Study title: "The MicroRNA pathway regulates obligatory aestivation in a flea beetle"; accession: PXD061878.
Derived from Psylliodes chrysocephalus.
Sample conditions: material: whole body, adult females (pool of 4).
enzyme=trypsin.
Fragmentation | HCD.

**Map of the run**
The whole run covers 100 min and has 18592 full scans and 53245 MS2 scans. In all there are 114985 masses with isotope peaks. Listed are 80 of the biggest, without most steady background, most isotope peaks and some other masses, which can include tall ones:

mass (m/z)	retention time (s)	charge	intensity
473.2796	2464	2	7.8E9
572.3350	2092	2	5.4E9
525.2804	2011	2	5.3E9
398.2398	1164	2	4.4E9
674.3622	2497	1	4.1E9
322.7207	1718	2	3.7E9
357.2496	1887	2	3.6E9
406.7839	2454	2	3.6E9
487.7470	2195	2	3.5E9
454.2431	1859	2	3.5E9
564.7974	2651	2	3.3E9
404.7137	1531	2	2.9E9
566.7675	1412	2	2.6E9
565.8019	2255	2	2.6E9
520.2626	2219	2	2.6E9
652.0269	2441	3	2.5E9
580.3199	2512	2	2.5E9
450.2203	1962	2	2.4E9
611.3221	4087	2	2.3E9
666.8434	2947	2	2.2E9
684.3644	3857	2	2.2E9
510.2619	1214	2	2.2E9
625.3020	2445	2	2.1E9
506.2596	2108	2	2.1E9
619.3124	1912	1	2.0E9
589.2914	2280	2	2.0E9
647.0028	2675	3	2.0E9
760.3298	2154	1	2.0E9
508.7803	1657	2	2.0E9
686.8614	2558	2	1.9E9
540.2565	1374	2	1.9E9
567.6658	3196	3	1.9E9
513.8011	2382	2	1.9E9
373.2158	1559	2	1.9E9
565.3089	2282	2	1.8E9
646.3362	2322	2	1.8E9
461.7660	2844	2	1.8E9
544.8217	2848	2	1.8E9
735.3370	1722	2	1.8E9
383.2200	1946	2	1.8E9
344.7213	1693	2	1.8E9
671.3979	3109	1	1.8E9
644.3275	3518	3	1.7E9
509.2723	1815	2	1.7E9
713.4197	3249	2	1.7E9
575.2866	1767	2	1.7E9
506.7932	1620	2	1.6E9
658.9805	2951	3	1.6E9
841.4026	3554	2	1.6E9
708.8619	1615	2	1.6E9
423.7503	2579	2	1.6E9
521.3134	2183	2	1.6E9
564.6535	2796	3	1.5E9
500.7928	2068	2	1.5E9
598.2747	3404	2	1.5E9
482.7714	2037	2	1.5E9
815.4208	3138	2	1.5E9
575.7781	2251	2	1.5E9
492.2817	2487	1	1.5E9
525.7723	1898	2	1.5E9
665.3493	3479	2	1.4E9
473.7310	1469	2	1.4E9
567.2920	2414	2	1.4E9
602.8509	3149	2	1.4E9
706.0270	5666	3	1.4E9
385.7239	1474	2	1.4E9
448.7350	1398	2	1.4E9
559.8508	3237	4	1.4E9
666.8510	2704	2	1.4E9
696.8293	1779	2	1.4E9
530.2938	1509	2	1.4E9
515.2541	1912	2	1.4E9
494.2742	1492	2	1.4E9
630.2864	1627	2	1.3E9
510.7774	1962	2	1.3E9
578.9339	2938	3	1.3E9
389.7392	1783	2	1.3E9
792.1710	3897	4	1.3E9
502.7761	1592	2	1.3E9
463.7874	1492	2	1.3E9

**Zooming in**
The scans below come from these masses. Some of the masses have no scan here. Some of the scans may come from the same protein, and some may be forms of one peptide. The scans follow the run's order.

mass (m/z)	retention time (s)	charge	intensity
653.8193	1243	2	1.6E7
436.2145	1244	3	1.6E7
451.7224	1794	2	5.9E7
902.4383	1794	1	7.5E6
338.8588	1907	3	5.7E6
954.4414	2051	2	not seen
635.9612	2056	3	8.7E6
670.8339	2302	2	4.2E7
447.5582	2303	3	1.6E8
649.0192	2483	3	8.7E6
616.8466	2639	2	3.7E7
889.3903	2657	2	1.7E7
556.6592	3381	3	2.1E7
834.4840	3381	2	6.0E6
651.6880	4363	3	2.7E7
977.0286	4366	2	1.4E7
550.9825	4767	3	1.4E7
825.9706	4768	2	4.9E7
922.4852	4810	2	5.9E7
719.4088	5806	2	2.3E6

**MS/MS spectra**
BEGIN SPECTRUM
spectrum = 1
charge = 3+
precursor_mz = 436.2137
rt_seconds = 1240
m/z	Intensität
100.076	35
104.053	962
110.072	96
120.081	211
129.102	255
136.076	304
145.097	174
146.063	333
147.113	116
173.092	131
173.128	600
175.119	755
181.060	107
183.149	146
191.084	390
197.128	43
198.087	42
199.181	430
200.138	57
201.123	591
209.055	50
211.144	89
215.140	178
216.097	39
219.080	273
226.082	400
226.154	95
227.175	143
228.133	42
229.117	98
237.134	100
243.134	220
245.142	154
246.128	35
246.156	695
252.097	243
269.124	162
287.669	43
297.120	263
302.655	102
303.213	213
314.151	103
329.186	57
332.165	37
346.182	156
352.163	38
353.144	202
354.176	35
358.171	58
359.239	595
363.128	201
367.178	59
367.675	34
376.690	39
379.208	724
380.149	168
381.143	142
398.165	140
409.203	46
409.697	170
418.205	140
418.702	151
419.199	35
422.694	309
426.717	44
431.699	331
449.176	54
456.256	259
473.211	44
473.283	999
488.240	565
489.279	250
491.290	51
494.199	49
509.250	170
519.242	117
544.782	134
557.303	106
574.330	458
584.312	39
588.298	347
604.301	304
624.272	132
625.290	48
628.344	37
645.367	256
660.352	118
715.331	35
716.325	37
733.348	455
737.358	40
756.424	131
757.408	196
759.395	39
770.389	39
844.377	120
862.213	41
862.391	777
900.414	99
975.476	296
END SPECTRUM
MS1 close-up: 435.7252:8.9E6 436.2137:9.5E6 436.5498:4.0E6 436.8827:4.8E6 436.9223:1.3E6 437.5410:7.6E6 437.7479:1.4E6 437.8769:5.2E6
Ions assigned: 175.119 -> y_1 +R | 303.213 -> y_2 +K | 489.279 -> y_4 +GE | 245.142 -> y_4^2+ | 604.301 -> y_5 +D | 302.655 -> y_5^2+ | 733.348 -> y_6 +E | 367.178 -> y_6^2+ | 862.391 -> y_7 +E | 431.699 -> y_7^2+ | 975.476 -> y_8 +I | 488.240 -> y_8^2+ | 544.782 -> y_9^2+ +L | 588.298 -> y_10^2+ +S | 219.080 -> b_2 +MS | 332.165 -> b_3 +L | 715.331 -> y_6-H2O | 716.325 -> y_6-NH3 | 358.171 -> y_6-H2O^2+ | 844.377 -> y_7-H2O | 422.694 -> y_7-H2O^2+ | 314.151 -> b_3-H2O | 191.084 -> a_2 | 104.053 -> Imm-M
Proposed peptides: {"MSLIEEDGEKR": 0.99}

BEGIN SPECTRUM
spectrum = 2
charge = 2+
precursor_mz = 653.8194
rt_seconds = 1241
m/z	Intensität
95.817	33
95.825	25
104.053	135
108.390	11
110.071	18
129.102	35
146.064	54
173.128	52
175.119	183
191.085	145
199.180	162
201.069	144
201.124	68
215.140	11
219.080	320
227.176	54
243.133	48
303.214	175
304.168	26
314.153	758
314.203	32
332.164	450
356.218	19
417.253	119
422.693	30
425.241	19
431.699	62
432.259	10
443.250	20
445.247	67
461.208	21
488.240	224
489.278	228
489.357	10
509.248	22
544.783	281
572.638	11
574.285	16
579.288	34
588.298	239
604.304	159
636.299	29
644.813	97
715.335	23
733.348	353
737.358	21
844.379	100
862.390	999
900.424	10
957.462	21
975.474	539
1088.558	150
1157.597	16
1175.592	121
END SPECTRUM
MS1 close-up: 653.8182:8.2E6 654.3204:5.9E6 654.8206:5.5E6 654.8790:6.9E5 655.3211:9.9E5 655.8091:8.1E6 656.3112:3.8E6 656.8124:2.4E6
The same neutral mass as scan 1, in a different charge state and at about the same time. Recurring here: that scan's y_5, y_6, y_7, y_7^2+, y_8, y_8^2+, y_9^2+ and y_10^2+.
Ions assigned: 175.119 -> y_1 +R | 303.214 -> y_2 +K | 432.259 -> y_3 +E | 489.278 -> y_4 +G | 604.304 -> y_5 +D | 733.348 -> y_6 +E | 862.390 -> y_7 +E | 431.699 -> y_7^2+ | 975.474 -> y_8 +I | 488.240 -> y_8^2+ | 1088.558 -> y_9 +L | 544.783 -> y_9^2+ | 1175.592 -> y_10 +S | 588.298 -> y_10^2+ | 219.080 -> b_2 +MS | 332.164 -> b_3 +L | 445.247 -> b_4 +I | 574.285 -> b_5 +E | 715.335 -> y_6-H2O | 844.379 -> y_7-H2O | 422.693 -> y_7-H2O^2+ | 957.462 -> y_8-H2O | 579.288 -> y_10-H2O^2+ | 201.069 -> b_2-H2O | 314.153 -> b_3-H2O | 191.085 -> a_2 | 304.168 -> a_3 | 417.253 -> a_4 | 644.813 -> parent-H2O^2+ | 173.128 -> internal SL-CO | 199.180 -> internal LI-CO | 201.124 -> internal SL | 215.140 -> internal IE-CO | 227.176 -> internal LI | 243.133 -> internal IE | 356.218 -> internal LIE | 443.250 -> internal SLIE | 104.053 -> Imm-M
Proposed peptides: {"MSLIEEDGEKR": 0.99}

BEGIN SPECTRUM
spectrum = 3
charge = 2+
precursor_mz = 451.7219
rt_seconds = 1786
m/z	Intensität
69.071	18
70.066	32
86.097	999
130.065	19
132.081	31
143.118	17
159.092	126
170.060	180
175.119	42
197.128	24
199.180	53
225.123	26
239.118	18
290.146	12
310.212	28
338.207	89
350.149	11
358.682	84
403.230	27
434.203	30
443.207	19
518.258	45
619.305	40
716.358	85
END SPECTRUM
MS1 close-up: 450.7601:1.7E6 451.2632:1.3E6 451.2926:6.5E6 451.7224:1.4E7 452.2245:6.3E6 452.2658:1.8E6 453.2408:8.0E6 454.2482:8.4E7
Ions assigned: 175.119 -> y_1 +R | 290.146 -> y_2 +D | 403.230 -> y_3 +L | 518.258 -> y_4 +D | 619.305 -> y_5 +T | 716.358 -> y_6 +P | 358.682 -> y_6^2+ | 443.207 -> parent-NH3^2+ | 70.066 -> Imm-P | 86.097 -> Imm-L/I | 159.092 -> Imm-W
Proposed peptides: {"WPTDLDR": 0.99}

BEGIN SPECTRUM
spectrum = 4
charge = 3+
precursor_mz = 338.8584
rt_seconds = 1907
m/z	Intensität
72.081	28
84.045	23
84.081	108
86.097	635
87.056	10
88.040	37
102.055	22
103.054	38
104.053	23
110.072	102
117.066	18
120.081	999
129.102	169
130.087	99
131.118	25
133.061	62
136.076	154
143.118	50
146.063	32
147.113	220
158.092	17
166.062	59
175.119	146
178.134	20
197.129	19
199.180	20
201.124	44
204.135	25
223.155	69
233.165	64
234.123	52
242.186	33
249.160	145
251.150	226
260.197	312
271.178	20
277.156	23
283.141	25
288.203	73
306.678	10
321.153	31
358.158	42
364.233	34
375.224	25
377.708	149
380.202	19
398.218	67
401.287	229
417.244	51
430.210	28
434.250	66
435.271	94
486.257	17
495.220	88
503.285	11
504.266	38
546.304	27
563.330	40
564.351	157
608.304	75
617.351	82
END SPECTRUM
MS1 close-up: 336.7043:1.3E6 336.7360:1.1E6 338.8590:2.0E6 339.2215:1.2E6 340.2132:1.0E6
Ions assigned: 147.113 -> y_1 +K | 260.197 -> y_2 +I | 375.224 -> y_3 +D | 504.266 -> y_4 +E | 617.351 -> y_5 +I | 377.708 -> y_6^2+ +H | 434.250 -> y_7^2+ +L | 398.218 -> b_3 +FLH | 129.102 -> y_1-H2O | 130.087 -> y_1-NH3 | 242.186 -> y_2-H2O | 486.257 -> y_4-H2O | 233.165 -> a_2 | 223.155 -> internal LH-CO | 251.150 -> internal LH | 358.158 -> internal IED | 364.233 -> internal LHI | 495.220 -> internal HIED | 84.045 -> Imm-E-H2O | 84.081 -> Imm-K-NH3 | 86.097 -> Imm-L/I | 88.040 -> Imm-D | 102.055 -> Imm-E | 110.072 -> Imm-H | 120.081 -> Imm-F
Proposed peptides: {"FLHIEDIK": 0.99}

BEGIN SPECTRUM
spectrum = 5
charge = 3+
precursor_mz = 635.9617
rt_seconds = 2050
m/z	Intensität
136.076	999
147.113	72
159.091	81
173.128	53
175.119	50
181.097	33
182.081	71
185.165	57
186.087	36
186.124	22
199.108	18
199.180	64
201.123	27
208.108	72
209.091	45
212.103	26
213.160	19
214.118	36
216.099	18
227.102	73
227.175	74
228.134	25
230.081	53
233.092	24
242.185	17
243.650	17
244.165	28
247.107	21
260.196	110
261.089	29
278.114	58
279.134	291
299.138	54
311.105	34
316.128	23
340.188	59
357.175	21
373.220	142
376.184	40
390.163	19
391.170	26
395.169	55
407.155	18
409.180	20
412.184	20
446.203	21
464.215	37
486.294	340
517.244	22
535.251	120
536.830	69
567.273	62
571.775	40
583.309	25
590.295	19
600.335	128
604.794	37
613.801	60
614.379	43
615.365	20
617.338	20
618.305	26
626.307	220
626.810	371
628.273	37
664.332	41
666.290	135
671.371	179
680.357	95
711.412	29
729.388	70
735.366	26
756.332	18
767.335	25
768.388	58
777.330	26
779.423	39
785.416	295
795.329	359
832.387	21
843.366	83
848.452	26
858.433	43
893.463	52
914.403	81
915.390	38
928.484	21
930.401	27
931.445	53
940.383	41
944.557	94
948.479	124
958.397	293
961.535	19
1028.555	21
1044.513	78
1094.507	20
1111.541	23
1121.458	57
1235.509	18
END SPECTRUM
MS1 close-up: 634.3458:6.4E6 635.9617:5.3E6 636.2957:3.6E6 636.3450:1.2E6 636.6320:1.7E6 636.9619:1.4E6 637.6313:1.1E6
Ions assigned: 147.113 -> y_1 +K | 260.196 -> y_2 +L | 486.294 -> y_4 +PE | 243.650 -> y_4^2+ | 600.335 -> y_5 +N | 671.371 -> y_6 +A | 785.416 -> y_7 +N | 948.479 -> y_8 +Y | 1111.541 -> y_9 +Y | 186.124 -> b_2 +KG | 464.215 -> b_4 +YD | 535.251 -> b_5 +A | 666.290 -> b_6 +M | 795.329 -> b_7 +E | 958.397 -> b_8 +Y | 1121.458 -> b_9 +Y | 1235.509 -> b_10 +N | 242.185 -> y_2-H2O | 583.309 -> y_5-NH3 | 768.388 -> y_7-NH3 | 931.445 -> y_8-NH3 | 1094.507 -> y_9-NH3 | 446.203 -> b_4-H2O | 517.244 -> b_5-H2O | 777.330 -> b_7-H2O | 940.383 -> b_8-H2O | 767.335 -> a_7 | 930.401 -> a_8 | 186.087 -> internal NA | 199.108 -> internal PE-CO | 209.091 -> internal PE-H2O | 212.103 -> internal NP | 227.102 -> internal PE | 261.089 -> internal ME | 278.114 -> internal YN | 340.188 -> internal PEL | 407.155 -> internal GYDA | 412.184 -> internal ANPE | 136.076 -> Imm-Y
Proposed peptides: {"KGYDAMEYYNANPELK": 0.99}
Probable second peptide in the scan: QPWEDQLPTR, charge 2, m/z 635.32; its peaks: 175.119 -> y_1 | 373.220 -> y_3 | 729.388 -> y_6 | 858.433 -> y_7 | 1044.513 -> y_8

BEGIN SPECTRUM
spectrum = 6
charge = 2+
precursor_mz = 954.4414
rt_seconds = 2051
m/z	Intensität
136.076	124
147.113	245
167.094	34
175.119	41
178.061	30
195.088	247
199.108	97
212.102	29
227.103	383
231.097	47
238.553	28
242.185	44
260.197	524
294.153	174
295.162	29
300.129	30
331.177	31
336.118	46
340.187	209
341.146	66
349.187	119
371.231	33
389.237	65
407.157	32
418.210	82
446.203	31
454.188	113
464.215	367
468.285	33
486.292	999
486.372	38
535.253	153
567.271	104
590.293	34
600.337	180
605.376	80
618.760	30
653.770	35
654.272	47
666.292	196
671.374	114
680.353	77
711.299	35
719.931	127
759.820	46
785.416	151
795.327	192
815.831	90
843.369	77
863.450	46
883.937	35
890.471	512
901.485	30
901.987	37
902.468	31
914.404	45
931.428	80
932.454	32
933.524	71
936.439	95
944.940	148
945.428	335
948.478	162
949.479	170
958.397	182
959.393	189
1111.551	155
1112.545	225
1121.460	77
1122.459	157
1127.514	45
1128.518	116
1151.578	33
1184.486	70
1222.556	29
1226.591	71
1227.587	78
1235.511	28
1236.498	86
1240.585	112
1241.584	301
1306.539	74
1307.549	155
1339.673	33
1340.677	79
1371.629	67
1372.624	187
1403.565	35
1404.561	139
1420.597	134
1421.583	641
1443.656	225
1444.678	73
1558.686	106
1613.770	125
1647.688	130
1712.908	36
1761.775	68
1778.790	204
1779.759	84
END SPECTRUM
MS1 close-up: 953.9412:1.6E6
Ions assigned: 147.113 -> y_1 +K | 260.197 -> y_2 +L | 389.237 -> y_3 +E | 486.292 -> y_4 +P | 600.337 -> y_5 +N | 671.374 -> y_6 +A | 785.416 -> y_7 +N | 948.478 -> y_8 +Y | 1111.551 -> y_9 +Y | 1240.585 -> y_10 +E | 1371.629 -> y_11 +M | 349.187 -> b_3 +KGY | 464.215 -> b_4 +D | 535.253 -> b_5 +A | 666.292 -> b_6 +M | 795.327 -> b_7 +E | 958.397 -> b_8 +Y | 1121.460 -> b_9 +Y | 1235.511 -> b_10 +N | 1306.539 -> b_11 +A | 653.770 -> b_11^2+ | 1420.597 -> b_12 +N | 242.185 -> y_2-H2O | 371.231 -> y_3-H2O | 468.285 -> y_4-H2O | 331.177 -> b_3-H2O | 446.203 -> b_4-H2O | 1403.565 -> b_12-NH3 | 300.129 -> internal NAN | 336.118 -> internal GYD | 340.187 -> internal PEL | 341.146 -> internal NPE | 407.157 -> internal GYDA | 136.076 -> Imm-Y | 654.272 -> b_11^2+ isotope | 949.479 -> y_8 isotope | 959.393 -> b_8 isotope | 1112.545 -> y_9 isotope | 1122.459 -> b_9 isotope | 1241.584 -> y_10 isotope | 1307.549 -> b_11 isotope | 1372.624 -> y_11 isotope | 1404.561 -> b_12-NH3 isotope
Proposed peptides: {"KGYDAMEYYNANPELK with an M+2 precursor": 0.99}

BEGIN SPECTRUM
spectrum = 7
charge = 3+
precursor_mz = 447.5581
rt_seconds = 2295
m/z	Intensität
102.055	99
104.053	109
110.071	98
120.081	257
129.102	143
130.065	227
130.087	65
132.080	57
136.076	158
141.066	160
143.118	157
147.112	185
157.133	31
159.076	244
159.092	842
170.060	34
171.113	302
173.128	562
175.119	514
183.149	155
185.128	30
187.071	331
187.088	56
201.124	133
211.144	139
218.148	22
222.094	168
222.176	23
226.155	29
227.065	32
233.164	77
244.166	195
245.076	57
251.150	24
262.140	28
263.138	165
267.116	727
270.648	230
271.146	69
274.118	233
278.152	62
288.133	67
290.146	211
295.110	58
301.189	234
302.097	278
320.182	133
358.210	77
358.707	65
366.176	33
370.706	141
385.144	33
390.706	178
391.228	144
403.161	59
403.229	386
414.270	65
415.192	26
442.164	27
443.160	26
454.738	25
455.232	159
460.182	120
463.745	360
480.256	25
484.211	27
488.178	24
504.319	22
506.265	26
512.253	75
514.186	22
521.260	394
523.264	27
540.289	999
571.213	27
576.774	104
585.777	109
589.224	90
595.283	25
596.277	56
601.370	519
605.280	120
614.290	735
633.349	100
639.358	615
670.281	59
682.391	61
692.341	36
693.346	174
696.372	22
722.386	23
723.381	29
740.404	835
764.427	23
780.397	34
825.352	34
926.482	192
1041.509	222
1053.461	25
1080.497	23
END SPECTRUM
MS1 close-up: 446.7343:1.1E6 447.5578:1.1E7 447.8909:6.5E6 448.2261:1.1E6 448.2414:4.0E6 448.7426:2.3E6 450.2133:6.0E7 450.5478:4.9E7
Ions assigned: 175.119 -> y_1 +R | 290.146 -> y_2 +D | 403.229 -> y_3 +L | 540.289 -> y_4 +H | 270.648 -> y_4^2+ | 639.358 -> y_5 +V | 320.182 -> y_5^2+ | 740.404 -> y_6 +T | 370.706 -> y_6^2+ | 926.482 -> y_7 +W | 463.745 -> y_7^2+ | 1041.509 -> y_8 +D | 521.260 -> y_8^2+ | 585.777 -> y_9^2+ +E | 614.290 -> y_10^2+ +G | 171.113 -> b_2 +IG | 523.264 -> y_4-NH3 | 723.381 -> y_6-NH3 | 454.738 -> y_7-H2O^2+ | 455.232 -> y_7-NH3^2+ | 512.253 -> y_8-H2O^2+ | 576.774 -> y_9-H2O^2+ | 605.280 -> y_10-H2O^2+ | 143.118 -> a_2 | 159.076 -> internal GE-CO | 173.128 -> internal TV-CO | 187.071 -> internal GE | 201.124 -> internal TV | 227.065 -> internal ED-H2O | 245.076 -> internal ED | 251.150 -> internal HL | 288.133 -> internal WT | 302.097 -> internal GED | 366.176 -> internal HLD | 403.161 -> internal DWT | 488.178 -> internal GEDW | 102.055 -> Imm-E | 110.071 -> Imm-H | 159.092 -> Imm-W
Proposed peptides: {"IGEDWTVHLDR": 0.99}

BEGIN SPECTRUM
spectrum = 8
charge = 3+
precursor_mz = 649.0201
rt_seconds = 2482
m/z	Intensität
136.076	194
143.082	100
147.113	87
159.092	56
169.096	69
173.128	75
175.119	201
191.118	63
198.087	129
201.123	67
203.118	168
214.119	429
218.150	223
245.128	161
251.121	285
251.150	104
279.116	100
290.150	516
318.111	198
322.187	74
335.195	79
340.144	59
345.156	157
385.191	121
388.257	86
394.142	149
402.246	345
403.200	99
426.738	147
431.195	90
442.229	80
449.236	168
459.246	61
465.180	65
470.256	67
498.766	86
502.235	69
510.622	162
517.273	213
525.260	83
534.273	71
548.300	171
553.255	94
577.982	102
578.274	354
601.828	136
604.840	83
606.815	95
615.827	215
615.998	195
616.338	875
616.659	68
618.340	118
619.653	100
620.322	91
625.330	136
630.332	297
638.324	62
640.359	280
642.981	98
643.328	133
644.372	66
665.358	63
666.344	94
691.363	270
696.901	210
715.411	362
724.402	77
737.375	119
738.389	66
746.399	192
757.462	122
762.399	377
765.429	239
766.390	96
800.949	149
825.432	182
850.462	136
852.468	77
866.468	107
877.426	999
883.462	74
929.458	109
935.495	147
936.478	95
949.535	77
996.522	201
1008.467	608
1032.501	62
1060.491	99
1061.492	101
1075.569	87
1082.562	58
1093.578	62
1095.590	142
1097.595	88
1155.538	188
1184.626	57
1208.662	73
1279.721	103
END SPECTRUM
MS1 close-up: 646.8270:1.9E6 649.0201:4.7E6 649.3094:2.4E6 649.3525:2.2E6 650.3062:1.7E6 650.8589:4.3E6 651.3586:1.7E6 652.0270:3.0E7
Ions assigned: 175.119 -> y_1 +R | 402.246 -> y_4 +GVA | 517.273 -> y_5 +N[+0.9840] | 616.338 -> y_6 +V | 715.411 -> y_7 +V | 852.468 -> y_8 +H | 426.738 -> y_8^2+ | 470.256 -> y_9^2+ +S | 996.522 -> y_10 +G | 498.766 -> y_10^2+ | 1095.590 -> y_11 +V | 548.300 -> y_11^2+ | 1208.662 -> y_12 +I | 604.840 -> y_12^2+ | 1279.721 -> y_13 +A | 640.359 -> y_13^2+ | 696.901 -> y_14^2+ +L | 765.429 -> y_15^2+ +H | 800.949 -> y_16^2+ +A | 866.468 -> y_17^2+ +M | 577.982 -> y_17^3+ | 615.998 -> y_18^3+ +N | 214.119 -> b_2 +VN | 345.156 -> b_3 +M | 553.255 -> b_5 +AH | 666.344 -> b_6 +L | 737.375 -> b_7 +A | 850.462 -> b_8 +I | 949.535 -> b_9 +V | 1093.578 -> b_11 +GS | 615.827 -> b_12^2+ +H | 665.358 -> b_13^2+ +V | 1075.569 -> b_11-H2O | 606.815 -> b_12-H2O^2+ | 525.260 -> a_5 | 322.187 -> internal AHL | 340.144 -> internal MAH
Proposed peptides: {"VNMAHLAIVGSHVVN[+0.9840]GVAR": 0.99}

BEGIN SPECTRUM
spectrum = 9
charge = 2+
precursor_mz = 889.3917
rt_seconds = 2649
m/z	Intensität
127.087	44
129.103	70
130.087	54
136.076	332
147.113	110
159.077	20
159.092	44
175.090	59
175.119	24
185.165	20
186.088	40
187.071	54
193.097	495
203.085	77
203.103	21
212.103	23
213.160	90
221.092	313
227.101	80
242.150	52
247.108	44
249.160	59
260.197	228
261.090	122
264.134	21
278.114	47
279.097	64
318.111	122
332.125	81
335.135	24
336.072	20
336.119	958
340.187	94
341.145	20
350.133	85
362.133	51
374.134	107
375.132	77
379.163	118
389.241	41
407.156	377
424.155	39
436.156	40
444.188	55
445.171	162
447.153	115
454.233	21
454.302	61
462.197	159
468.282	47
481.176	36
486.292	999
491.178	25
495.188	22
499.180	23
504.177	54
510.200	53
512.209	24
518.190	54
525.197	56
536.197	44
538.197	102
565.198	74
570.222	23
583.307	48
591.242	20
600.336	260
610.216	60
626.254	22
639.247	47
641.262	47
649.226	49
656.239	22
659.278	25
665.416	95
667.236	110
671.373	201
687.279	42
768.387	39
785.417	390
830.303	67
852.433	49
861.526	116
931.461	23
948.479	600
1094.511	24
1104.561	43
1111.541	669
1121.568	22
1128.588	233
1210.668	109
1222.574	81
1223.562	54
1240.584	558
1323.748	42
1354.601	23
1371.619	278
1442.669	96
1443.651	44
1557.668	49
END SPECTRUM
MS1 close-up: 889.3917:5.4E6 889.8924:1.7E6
Relative to scan 5, this peptide measures about 128.09 Da lighter. The peaks in common include that scan's y_1, y_2, y_4, y_5, y_6, y_7, y_8 and y_9. Moved by the same mass: that scan's b_4 to 336.119 (b_3 here), b_5 to 407.156 (b_4 here), b_6 to 538.197 (b_5 here), b_7 to 667.236 (b_6 here), b_8 to 830.303 (b_7 here).
Ions assigned: 147.113 -> y_1 +K | 260.197 -> y_2 +L | 389.241 -> y_3 +E | 486.292 -> y_4 +P | 600.336 -> y_5 +N | 671.373 -> y_6 +A | 785.417 -> y_7 +N | 948.479 -> y_8 +Y | 1111.541 -> y_9 +Y | 1240.584 -> y_10 +E | 1371.619 -> y_11 +M | 1442.669 -> y_12 +A | 221.092 -> b_2 +GY | 336.119 -> b_3 +D | 407.156 -> b_4 +A | 538.197 -> b_5 +M | 667.236 -> b_6 +E | 830.303 -> b_7 +Y | 129.103 -> y_1-H2O | 130.087 -> y_1-NH3 | 468.282 -> y_4-H2O | 583.307 -> y_5-NH3 | 768.387 -> y_7-NH3 | 931.461 -> y_8-NH3 | 1094.511 -> y_9-NH3 | 1222.574 -> y_10-H2O | 1223.562 -> y_10-NH3 | 1354.601 -> y_11-NH3 | 318.111 -> b_3-H2O | 649.226 -> b_6-H2O | 193.097 -> a_2 | 379.163 -> a_4 | 510.200 -> a_5 | 639.247 -> a_6 | 159.077 -> internal DA-CO | 175.090 -> internal AM-CO | 186.088 -> internal NA | 187.071 -> internal DA | 203.085 -> internal AM | 212.103 -> internal NP | 227.101 -> internal PE | 261.090 -> internal ME | 278.114 -> internal YN | 279.097 -> internal YD | 332.125 -> internal AME | 340.187 -> internal PEL | 341.145 -> internal NPE | 350.133 -> internal YDA | 424.155 -> internal MEY | 447.153 -> internal DAME | 454.233 -> internal NPEL | 481.176 -> internal YDAM | 495.188 -> internal AMEY | 570.222 -> internal EYYN | 136.076 -> Imm-Y
Proposed peptides: {"GYDAMEYYNANPELK": 0.99}

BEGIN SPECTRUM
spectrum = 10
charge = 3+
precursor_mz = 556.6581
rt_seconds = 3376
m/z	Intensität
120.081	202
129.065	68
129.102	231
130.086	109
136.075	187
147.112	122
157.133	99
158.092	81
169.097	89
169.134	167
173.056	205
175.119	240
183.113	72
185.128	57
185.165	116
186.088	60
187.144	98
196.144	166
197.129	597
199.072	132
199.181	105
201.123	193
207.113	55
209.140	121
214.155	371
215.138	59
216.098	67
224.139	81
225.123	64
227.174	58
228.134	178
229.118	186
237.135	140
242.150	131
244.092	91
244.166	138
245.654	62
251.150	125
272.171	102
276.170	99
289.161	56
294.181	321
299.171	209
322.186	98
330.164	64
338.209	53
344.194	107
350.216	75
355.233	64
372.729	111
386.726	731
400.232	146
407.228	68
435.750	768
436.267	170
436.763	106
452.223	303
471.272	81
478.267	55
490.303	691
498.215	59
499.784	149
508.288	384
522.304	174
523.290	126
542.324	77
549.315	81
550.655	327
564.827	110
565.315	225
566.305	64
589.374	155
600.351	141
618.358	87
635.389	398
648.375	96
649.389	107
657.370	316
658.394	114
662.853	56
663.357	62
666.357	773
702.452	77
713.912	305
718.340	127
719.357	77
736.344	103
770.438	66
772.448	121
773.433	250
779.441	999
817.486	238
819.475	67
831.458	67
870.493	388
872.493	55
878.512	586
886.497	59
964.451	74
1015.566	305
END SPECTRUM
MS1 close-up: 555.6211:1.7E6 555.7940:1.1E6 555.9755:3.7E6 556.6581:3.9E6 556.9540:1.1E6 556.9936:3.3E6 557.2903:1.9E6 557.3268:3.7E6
Ions assigned: 175.119 -> y_1 +R | 289.161 -> y_2 +N | 452.223 -> y_3 +Y | 565.315 -> y_4 +L | 666.357 -> y_5 +T | 779.441 -> y_6 +I | 878.512 -> y_7 +V | 1015.566 -> y_8 +H | 508.288 -> y_8^2+ | 564.827 -> y_9^2+ +L | 600.351 -> y_10^2+ +A | 657.370 -> y_11^2+ +N | 713.912 -> y_12^2+ +L | 242.150 -> b_2 +QL | 355.233 -> b_3 +L | 158.092 -> y_1-NH3 | 648.375 -> y_11-H2O^2+ | 224.139 -> b_2-H2O | 225.123 -> b_2-NH3 | 338.209 -> b_3-NH3 | 522.304 -> b_5-H2O | 523.290 -> b_5-NH3 | 635.389 -> b_6-H2O | 772.448 -> b_7-H2O | 773.433 -> b_7-NH3 | 386.726 -> b_7-H2O^2+ | 872.493 -> b_8-NH3 | 436.267 -> b_8-H2O^2+ | 214.155 -> a_2 | 550.655 -> parent-H2O^3+ | 157.133 -> internal AL-CO | 185.128 -> internal AL | 186.088 -> internal NA | 187.144 -> internal IT-CO | 197.129 -> internal IT-H2O | 199.181 -> internal LL-CO | 209.140 -> internal HV-CO | 215.138 -> internal IT | 227.174 -> internal LL | 228.134 -> internal LN | 237.135 -> internal HV | 251.150 -> internal LH | 299.171 -> internal LNA | 322.186 -> internal ALH | 350.216 -> internal LHV | 136.075 -> Imm-Y
Proposed peptides: {"QLLNALHVITLYNR": 0.99}

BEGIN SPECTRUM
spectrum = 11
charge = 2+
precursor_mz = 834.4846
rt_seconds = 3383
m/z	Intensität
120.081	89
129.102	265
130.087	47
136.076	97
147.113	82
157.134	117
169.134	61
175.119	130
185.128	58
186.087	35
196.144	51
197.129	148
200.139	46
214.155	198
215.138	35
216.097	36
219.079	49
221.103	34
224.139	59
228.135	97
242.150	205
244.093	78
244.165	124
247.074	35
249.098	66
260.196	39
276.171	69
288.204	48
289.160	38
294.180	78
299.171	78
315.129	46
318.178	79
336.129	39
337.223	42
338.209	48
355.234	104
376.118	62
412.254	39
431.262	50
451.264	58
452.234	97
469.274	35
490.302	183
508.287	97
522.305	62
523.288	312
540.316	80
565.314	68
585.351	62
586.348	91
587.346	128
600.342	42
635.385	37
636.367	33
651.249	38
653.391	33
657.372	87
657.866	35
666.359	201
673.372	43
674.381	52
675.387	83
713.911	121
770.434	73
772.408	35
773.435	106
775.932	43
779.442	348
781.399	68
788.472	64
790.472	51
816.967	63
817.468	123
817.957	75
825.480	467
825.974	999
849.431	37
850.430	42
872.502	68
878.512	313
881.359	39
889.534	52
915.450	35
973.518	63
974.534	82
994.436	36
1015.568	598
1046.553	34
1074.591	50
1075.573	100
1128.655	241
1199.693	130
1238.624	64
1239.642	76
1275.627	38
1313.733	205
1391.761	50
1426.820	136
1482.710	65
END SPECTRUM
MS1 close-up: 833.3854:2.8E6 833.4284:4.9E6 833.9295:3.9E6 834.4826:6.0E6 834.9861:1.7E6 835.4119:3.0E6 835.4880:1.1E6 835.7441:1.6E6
Same neutral mass as scan 10, at another charge and at about the same time. Shared peaks include that scan's y_5, y_6, y_7, y_8, y_8^2+, y_10^2+, y_11^2+ and y_12^2+.
Ions assigned: 175.119 -> y_1 +R | 289.160 -> y_2 +N | 565.314 -> y_4 +LY | 666.359 -> y_5 +T | 779.442 -> y_6 +I | 878.512 -> y_7 +V | 1015.568 -> y_8 +H | 508.287 -> y_8^2+ | 1128.655 -> y_9 +L | 1199.693 -> y_10 +A | 600.342 -> y_10^2+ | 1313.733 -> y_11 +N | 657.372 -> y_11^2+ | 1426.820 -> y_12 +L | 713.911 -> y_12^2+ | 242.150 -> b_2 +QL | 355.234 -> b_3 +L | 469.274 -> b_4 +N | 540.316 -> b_5 +A | 653.391 -> b_6 +L | 889.534 -> b_8 +HV | 224.139 -> b_2-H2O | 337.223 -> b_3-H2O | 338.209 -> b_3-NH3 | 451.264 -> b_4-H2O | 522.305 -> b_5-H2O | 523.288 -> b_5-NH3 | 635.385 -> b_6-H2O | 636.367 -> b_6-NH3 | 773.435 -> b_7-NH3 | 872.502 -> b_8-NH3 | 214.155 -> a_2 | 825.480 -> parent-H2O^2+ | 825.974 -> parent-NH3^2+ | 157.134 -> internal AL-CO | 185.128 -> internal AL | 186.087 -> internal NA | 197.129 -> internal IT-H2O | 200.139 -> internal LN-CO | 215.138 -> internal IT | 228.135 -> internal LN | 299.171 -> internal LNA | 412.254 -> internal LLNA | 136.076 -> Imm-Y
Proposed peptides: {"QLLNALHVITLYNR": 0.99}

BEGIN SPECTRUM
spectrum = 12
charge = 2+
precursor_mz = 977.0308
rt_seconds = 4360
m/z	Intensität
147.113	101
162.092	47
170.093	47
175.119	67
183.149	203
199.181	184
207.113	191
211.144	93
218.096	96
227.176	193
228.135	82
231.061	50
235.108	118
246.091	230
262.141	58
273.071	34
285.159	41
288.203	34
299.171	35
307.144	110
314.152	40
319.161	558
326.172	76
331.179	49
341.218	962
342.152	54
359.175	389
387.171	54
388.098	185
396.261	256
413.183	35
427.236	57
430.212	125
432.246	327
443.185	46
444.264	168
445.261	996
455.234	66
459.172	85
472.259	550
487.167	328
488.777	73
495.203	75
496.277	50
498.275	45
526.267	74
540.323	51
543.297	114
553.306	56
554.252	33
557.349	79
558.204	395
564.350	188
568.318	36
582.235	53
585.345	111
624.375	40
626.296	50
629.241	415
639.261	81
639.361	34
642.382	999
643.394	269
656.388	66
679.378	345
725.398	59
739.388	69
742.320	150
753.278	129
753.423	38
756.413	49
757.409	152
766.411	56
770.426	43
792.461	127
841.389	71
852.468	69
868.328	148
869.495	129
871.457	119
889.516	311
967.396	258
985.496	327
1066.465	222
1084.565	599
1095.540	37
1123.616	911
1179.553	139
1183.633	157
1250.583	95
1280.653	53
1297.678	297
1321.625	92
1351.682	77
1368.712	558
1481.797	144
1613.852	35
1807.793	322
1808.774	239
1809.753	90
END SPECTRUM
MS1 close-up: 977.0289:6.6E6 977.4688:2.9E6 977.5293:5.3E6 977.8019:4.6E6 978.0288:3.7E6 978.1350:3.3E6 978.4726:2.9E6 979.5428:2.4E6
Ions assigned: 147.113 -> y_1 +K | 262.141 -> y_2 +D | 319.161 -> y_3 +G | 432.246 -> y_4 +I | 642.382 -> y_6 +PI | 757.409 -> y_7 +D | 871.457 -> y_8 +N | 985.496 -> y_9 +N | 1084.565 -> y_10 +V | 1183.633 -> y_11 +V | 1297.678 -> y_12 +N | 1368.712 -> y_13 +A | 1481.797 -> y_14 +I | 227.176 -> b_2 +LI | 341.218 -> b_3 +N | 472.259 -> b_4 +M | 585.345 -> b_5 +I | 770.426 -> b_7 +AN | 869.495 -> b_8 +V | 624.375 -> y_6-H2O | 1280.653 -> y_12-NH3 | 1351.682 -> y_13-NH3 | 455.234 -> b_4-NH3 | 568.318 -> b_5-NH3 | 639.361 -> b_6-NH3 | 852.468 -> b_8-NH3 | 199.181 -> a_2 | 444.264 -> a_4 | 557.349 -> a_5 | 183.149 -> internal PI-CO | 211.144 -> internal PI | 218.096 -> internal NM-CO | 228.135 -> internal IN | 246.091 -> internal NM | 285.159 -> internal ANV | 299.171 -> internal IAN | 326.172 -> internal DPI | 359.175 -> internal INM | 430.212 -> internal NMIA | 496.277 -> internal PIIGD
Proposed peptides: {"LINMIANVVNNDPIIGDK": 0.99}

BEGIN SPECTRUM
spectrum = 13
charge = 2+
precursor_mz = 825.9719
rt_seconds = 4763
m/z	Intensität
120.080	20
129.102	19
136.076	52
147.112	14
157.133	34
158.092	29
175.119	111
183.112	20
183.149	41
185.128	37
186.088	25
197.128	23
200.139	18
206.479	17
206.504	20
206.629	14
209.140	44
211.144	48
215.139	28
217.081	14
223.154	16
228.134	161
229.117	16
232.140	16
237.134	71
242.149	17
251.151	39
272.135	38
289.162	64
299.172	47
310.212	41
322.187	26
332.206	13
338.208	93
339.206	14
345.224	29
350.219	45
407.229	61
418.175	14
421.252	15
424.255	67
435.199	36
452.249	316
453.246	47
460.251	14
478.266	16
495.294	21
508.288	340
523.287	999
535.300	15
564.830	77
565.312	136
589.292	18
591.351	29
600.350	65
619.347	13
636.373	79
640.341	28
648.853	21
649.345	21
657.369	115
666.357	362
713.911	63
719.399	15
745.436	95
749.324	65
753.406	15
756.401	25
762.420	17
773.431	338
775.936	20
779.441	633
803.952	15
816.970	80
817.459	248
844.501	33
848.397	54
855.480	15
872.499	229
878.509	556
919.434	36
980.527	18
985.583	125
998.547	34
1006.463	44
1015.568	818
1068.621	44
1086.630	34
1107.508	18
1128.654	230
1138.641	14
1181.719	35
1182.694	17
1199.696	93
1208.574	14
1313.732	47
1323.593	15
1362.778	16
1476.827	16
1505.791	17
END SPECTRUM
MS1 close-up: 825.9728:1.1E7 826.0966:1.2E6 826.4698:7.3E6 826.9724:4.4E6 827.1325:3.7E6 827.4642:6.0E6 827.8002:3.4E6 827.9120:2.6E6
Compared with scan 10, this peptide measures about 17.02 Da lighter. Shared peaks include scan 10's y_5, y_6, y_7, y_8, y_8^2+, y_9^2+, y_11^2+ and y_12^2+. Moved by the same mass: scan 10's b_3 to 338.208.
Ions assigned: 175.119 -> y_1 +R | 289.162 -> y_2 +N | 565.312 -> y_4 +LY | 666.357 -> y_5 +T | 779.441 -> y_6 +I | 878.509 -> y_7 +V | 1015.568 -> y_8 +H | 508.288 -> y_8^2+ | 1128.654 -> y_9 +L | 564.830 -> y_9^2+ | 1313.732 -> y_11 +NA | 657.369 -> y_11^2+ | 713.911 -> y_12^2+ +L | 338.208 -> b_3 +[-17.0265]-QLL | 452.249 -> b_4 +N | 523.287 -> b_5 +A | 636.373 -> b_6 +L | 773.431 -> b_7 +H | 872.499 -> b_8 +V | 985.583 -> b_9 +I | 1086.630 -> b_10 +T | 1362.778 -> b_12 +LY | 1476.827 -> b_13 +N | 158.092 -> y_1-NH3 | 272.135 -> y_2-NH3 | 435.199 -> y_3-NH3 | 762.420 -> y_6-NH3 | 998.547 -> y_8-NH3 | 648.853 -> y_11-NH3^2+ | 619.347 -> b_6-NH3 | 756.401 -> b_7-NH3 | 855.480 -> b_8-NH3 | 1068.621 -> b_10-H2O | 535.300 -> b_10-NH3^2+ | 1182.694 -> b_11-NH3 | 591.351 -> b_11-H2O^2+ | 197.128 -> a_2 | 310.212 -> a_3 | 424.255 -> a_4 | 495.294 -> a_5 | 745.436 -> a_7 | 844.501 -> a_8 | 816.970 -> parent-H2O^2+ | 817.459 -> parent-NH3^2+ | 157.133 -> internal AL-CO | 185.128 -> internal AL | 186.088 -> internal NA | 200.139 -> internal LN-CO | 209.140 -> internal HV-CO | 215.139 -> internal IT | 223.154 -> internal LH-CO | 228.134 -> internal LN | 237.134 -> internal HV | 251.151 -> internal LH | 299.172 -> internal LNA | 322.187 -> internal ALH | 350.219 -> internal LHV | 136.076 -> Imm-Y
Proposed peptides: {"[-17.0265]-QLLNALHVITLYNR": 0.99}

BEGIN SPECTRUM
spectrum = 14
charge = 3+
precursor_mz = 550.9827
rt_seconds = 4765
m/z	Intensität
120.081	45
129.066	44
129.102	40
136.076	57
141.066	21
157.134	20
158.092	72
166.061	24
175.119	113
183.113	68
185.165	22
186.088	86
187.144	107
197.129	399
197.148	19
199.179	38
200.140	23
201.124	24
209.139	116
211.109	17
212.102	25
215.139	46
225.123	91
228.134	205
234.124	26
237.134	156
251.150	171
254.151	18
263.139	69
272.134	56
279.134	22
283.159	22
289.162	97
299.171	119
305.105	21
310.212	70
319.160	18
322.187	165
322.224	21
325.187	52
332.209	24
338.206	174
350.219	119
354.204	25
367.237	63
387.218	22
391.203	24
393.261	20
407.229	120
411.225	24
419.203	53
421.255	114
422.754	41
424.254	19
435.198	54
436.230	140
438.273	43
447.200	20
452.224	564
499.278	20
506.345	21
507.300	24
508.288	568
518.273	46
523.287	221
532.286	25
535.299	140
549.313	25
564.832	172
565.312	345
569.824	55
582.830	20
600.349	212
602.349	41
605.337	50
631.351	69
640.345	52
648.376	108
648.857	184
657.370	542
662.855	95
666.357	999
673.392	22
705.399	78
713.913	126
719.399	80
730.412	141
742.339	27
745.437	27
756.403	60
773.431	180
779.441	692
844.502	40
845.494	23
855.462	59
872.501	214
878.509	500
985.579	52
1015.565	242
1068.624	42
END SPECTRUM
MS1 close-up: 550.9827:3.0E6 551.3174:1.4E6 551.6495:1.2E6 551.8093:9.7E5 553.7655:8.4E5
The same neutral mass as scan 13, at another charge and at about the same time. Shared peaks include scan 13's y_5, y_6, y_7, y_8, y_8^2+, y_9^2+, y_11^2+ and y_12^2+.
Ions assigned: 175.119 -> y_1 +R | 289.162 -> y_2 +N | 452.224 -> y_3 +Y | 565.312 -> y_4 +L | 283.159 -> y_4^2+ | 666.357 -> y_5 +T | 779.441 -> y_6 +I | 878.509 -> y_7 +V | 1015.565 -> y_8 +H | 508.288 -> y_8^2+ | 564.832 -> y_9^2+ +L | 600.349 -> y_10^2+ +A | 657.370 -> y_11^2+ +N | 713.913 -> y_12^2+ +L | 225.123 -> b_2 +[-17.0265]-QL | 338.206 -> b_3 +L | 523.287 -> b_5 +NA | 773.431 -> b_7 +LH | 387.218 -> b_7^2+ | 872.501 -> b_8 +V | 985.579 -> b_9 +I | 158.092 -> y_1-NH3 | 272.134 -> y_2-NH3 | 435.198 -> y_3-NH3 | 499.278 -> y_8-H2O^2+ | 648.857 -> y_11-NH3^2+ | 705.399 -> y_12-NH3^2+ | 756.403 -> b_7-NH3 | 1068.624 -> b_10-H2O | 535.299 -> b_10-NH3^2+ | 197.129 -> a_2 | 310.212 -> a_3 | 745.437 -> a_7 | 844.502 -> a_8 | 186.088 -> internal NA | 187.144 -> internal IT-CO | 200.140 -> internal LN-CO | 209.139 -> internal HV-CO | 215.139 -> internal IT | 228.134 -> internal LN | 237.134 -> internal HV | 251.150 -> internal LH | 299.171 -> internal LNA | 322.187 -> internal ALH | 350.219 -> internal LHV | 421.255 -> internal ALHV | 436.230 -> internal NALH | 136.076 -> Imm-Y
Proposed peptides: {"[-17.0265]-QLLNALHVITLYNR": 0.99}

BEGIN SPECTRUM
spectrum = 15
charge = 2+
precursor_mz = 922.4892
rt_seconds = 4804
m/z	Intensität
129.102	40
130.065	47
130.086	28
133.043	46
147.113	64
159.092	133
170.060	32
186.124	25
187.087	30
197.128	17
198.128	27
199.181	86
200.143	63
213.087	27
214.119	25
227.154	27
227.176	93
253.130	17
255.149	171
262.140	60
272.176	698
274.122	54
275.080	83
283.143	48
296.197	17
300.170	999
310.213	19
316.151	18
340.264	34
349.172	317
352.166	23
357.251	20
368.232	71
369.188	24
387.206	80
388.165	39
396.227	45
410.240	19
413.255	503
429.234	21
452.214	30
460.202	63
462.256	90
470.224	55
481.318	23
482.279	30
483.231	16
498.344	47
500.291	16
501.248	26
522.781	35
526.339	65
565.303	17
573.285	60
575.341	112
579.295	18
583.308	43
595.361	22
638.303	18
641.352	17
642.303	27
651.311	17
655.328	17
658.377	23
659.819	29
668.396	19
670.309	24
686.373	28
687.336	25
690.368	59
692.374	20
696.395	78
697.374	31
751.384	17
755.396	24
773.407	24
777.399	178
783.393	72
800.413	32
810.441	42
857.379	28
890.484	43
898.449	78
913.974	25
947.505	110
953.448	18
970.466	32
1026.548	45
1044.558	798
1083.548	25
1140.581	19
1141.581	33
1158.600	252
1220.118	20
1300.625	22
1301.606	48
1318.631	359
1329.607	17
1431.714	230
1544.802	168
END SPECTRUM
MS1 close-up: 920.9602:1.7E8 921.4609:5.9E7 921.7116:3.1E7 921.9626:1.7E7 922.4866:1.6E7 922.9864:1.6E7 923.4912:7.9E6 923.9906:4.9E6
Ions assigned: 147.113 -> y_1 +K | 262.140 -> y_2 +D | 349.172 -> y_3 +S | 462.256 -> y_4 +I | 575.341 -> y_5 +L | 690.368 -> y_6 +D | 777.399 -> y_7 +S | 890.484 -> y_8 +L | 947.505 -> y_9 +G | 1044.558 -> y_10 +P | 522.781 -> y_10^2+ | 1158.600 -> y_11 +N | 1318.631 -> y_12 +C[+57.0215] | 659.819 -> y_12^2+ | 1431.714 -> y_13 +L | 1544.802 -> y_14 +L | 300.170 -> b_2 +WL | 413.255 -> b_3 +L | 526.339 -> b_4 +L | 686.373 -> b_5 +C[+57.0215] | 800.413 -> b_6 +N | 129.102 -> y_1-H2O | 130.086 -> y_1-NH3 | 1026.548 -> y_10-H2O | 1140.581 -> y_11-H2O | 1141.581 -> y_11-NH3 | 1300.625 -> y_12-H2O | 1301.606 -> y_12-NH3 | 651.311 -> y_12-NH3^2+ | 783.393 -> b_6-NH3 | 272.176 -> a_2 | 498.344 -> a_4 | 658.377 -> a_5 | 913.974 -> parent-NH3^2+ | 199.181 -> internal LL-CO | 227.176 -> internal LL | 274.122 -> internal LC[+57.0215] | 275.080 -> internal C[+57.0215]N | 316.151 -> internal LSD | 387.206 -> internal LLC[+57.0215] | 388.165 -> internal LC[+57.0215]N | 429.234 -> internal LSDL | 470.224 -> internal PGLSD | 500.291 -> internal LLLC[+57.0215] | 501.248 -> internal LLC[+57.0215]N | 583.308 -> internal PGLSDL | 133.043 -> Imm-C(cam) | 159.092 -> Imm-W
Proposed peptides: {"WLLLC[+57.0215]NPGLSDLISDK": 0.99}

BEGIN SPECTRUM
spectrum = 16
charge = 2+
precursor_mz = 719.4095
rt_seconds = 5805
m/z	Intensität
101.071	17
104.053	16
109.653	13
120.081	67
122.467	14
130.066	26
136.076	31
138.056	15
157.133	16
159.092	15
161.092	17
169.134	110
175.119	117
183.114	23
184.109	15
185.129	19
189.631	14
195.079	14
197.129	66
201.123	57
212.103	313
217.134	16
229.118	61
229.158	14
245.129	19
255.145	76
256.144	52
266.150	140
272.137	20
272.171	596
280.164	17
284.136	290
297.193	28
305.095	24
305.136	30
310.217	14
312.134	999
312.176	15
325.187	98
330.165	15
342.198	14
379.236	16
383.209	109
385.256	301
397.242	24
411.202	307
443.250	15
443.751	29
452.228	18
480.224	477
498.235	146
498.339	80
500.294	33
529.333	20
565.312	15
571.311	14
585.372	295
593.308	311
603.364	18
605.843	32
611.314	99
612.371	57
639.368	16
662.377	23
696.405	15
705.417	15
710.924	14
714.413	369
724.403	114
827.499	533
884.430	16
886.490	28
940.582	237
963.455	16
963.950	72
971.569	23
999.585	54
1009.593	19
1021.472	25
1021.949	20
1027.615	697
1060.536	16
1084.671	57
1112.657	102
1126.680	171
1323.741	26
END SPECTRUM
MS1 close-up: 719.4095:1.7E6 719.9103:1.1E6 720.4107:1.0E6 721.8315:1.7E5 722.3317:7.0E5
Ions assigned: 175.119 -> y_1 +R | 272.171 -> y_2 +P | 385.256 -> y_3 +L | 498.339 -> y_4 +I | 585.372 -> y_5 +S | 714.413 -> y_6 +E | 827.499 -> y_7 +L | 940.582 -> y_8 +L | 1027.615 -> y_9 +S | 1126.680 -> y_10 +V | 612.371 -> y_11^2+ +P | 312.134 -> b_2 +[+27.9949]-WP | 411.202 -> b_3 +V | 498.235 -> b_4 +S | 611.314 -> b_5 +L | 724.403 -> b_6 +L | 255.145 -> y_2-NH3 | 696.405 -> y_6-H2O | 603.364 -> y_11-H2O^2+ | 480.224 -> b_4-H2O | 593.308 -> b_5-H2O | 284.136 -> a_2 | 383.209 -> a_3 | 169.134 -> internal PV-CO | 183.114 -> internal SL-H2O | 197.129 -> internal PV | 201.123 -> internal SL | 330.165 -> internal LES | 397.242 -> internal PVSL | 443.250 -> internal SLLE | 639.368 -> internal PVSLLE | 159.092 -> Imm-W
Proposed peptides: {"[+27.9949]-WPVSLLESILPR": 0.90}

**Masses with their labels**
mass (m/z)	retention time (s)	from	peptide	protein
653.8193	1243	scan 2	MSLIEEDGEKR	Alpha-1,4 glucan phosphorylase (A0A9P0CIF6)
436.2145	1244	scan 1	MSLIEEDGEKR	Alpha-1,4 glucan phosphorylase (A0A9P0CIF6)
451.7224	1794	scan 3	WPTDLDR	Alpha-1,4 glucan phosphorylase (A0A9P0CIF6)
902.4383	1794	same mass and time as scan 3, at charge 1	WPTDLDR	Alpha-1,4 glucan phosphorylase (A0A9P0CIF6)
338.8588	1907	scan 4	FLHIEDIK	Alpha-1,4 glucan phosphorylase (A0A9P0CIF6)
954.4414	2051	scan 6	KGYDAMEYYNANPELK with an M+2 precursor	Alpha-1,4 glucan phosphorylase (A0A9P0CIF6)
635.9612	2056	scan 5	KGYDAMEYYNANPELK	Alpha-1,4 glucan phosphorylase (A0A9P0CIF6)
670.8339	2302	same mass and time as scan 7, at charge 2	IGEDWTVHLDR	Alpha-1,4 glucan phosphorylase (A0A9P0CIF6)
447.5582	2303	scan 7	IGEDWTVHLDR	Alpha-1,4 glucan phosphorylase (A0A9P0CIF6)
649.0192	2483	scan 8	VNMAHLAIVGSHVVN[+0.9840]GVAR	Alpha-1,4 glucan phosphorylase (A0A9P0CIF6)
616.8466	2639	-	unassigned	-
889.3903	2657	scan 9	GYDAMEYYNANPELK	Alpha-1,4 glucan phosphorylase (A0A9P0CIF6)
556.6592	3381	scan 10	QLLNALHVITLYNR	Alpha-1,4 glucan phosphorylase (A0A9P0CIF6)
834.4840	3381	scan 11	QLLNALHVITLYNR	Alpha-1,4 glucan phosphorylase (A0A9P0CIF6)
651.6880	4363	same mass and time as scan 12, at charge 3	LINMIANVVNNDPIIGDK	Alpha-1,4 glucan phosphorylase (A0A9P0CIF6)
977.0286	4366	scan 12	LINMIANVVNNDPIIGDK	Alpha-1,4 glucan phosphorylase (A0A9P0CIF6)
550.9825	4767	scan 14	[-17.0265]-QLLNALHVITLYNR	Alpha-1,4 glucan phosphorylase (A0A9P0CIF6)
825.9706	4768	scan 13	[-17.0265]-QLLNALHVITLYNR	Alpha-1,4 glucan phosphorylase (A0A9P0CIF6)
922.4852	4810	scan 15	WLLLC[+57.0215]NPGLSDLISDK	Alpha-1,4 glucan phosphorylase (A0A9P0CIF6)
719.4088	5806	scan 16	[+27.9949]-WPVSLLESILPR	Alpha-1,4 glucan phosphorylase (A0A9P0CIF6)

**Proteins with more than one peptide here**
- Scans 1, 2, 3, 4, 5, 6, 7, 8, 9, 10, 11, 12, 13, 14, 15 and 16: 11 peptides of Alpha-1,4 glucan phosphorylase (PSYICH_LOCUS817, A0A9P0CIF6). These scans cover residues 388-399, 409-416, 419-425, 429-458, 492-518, 577-590, 623-640 and 725-740 of its 847 residues.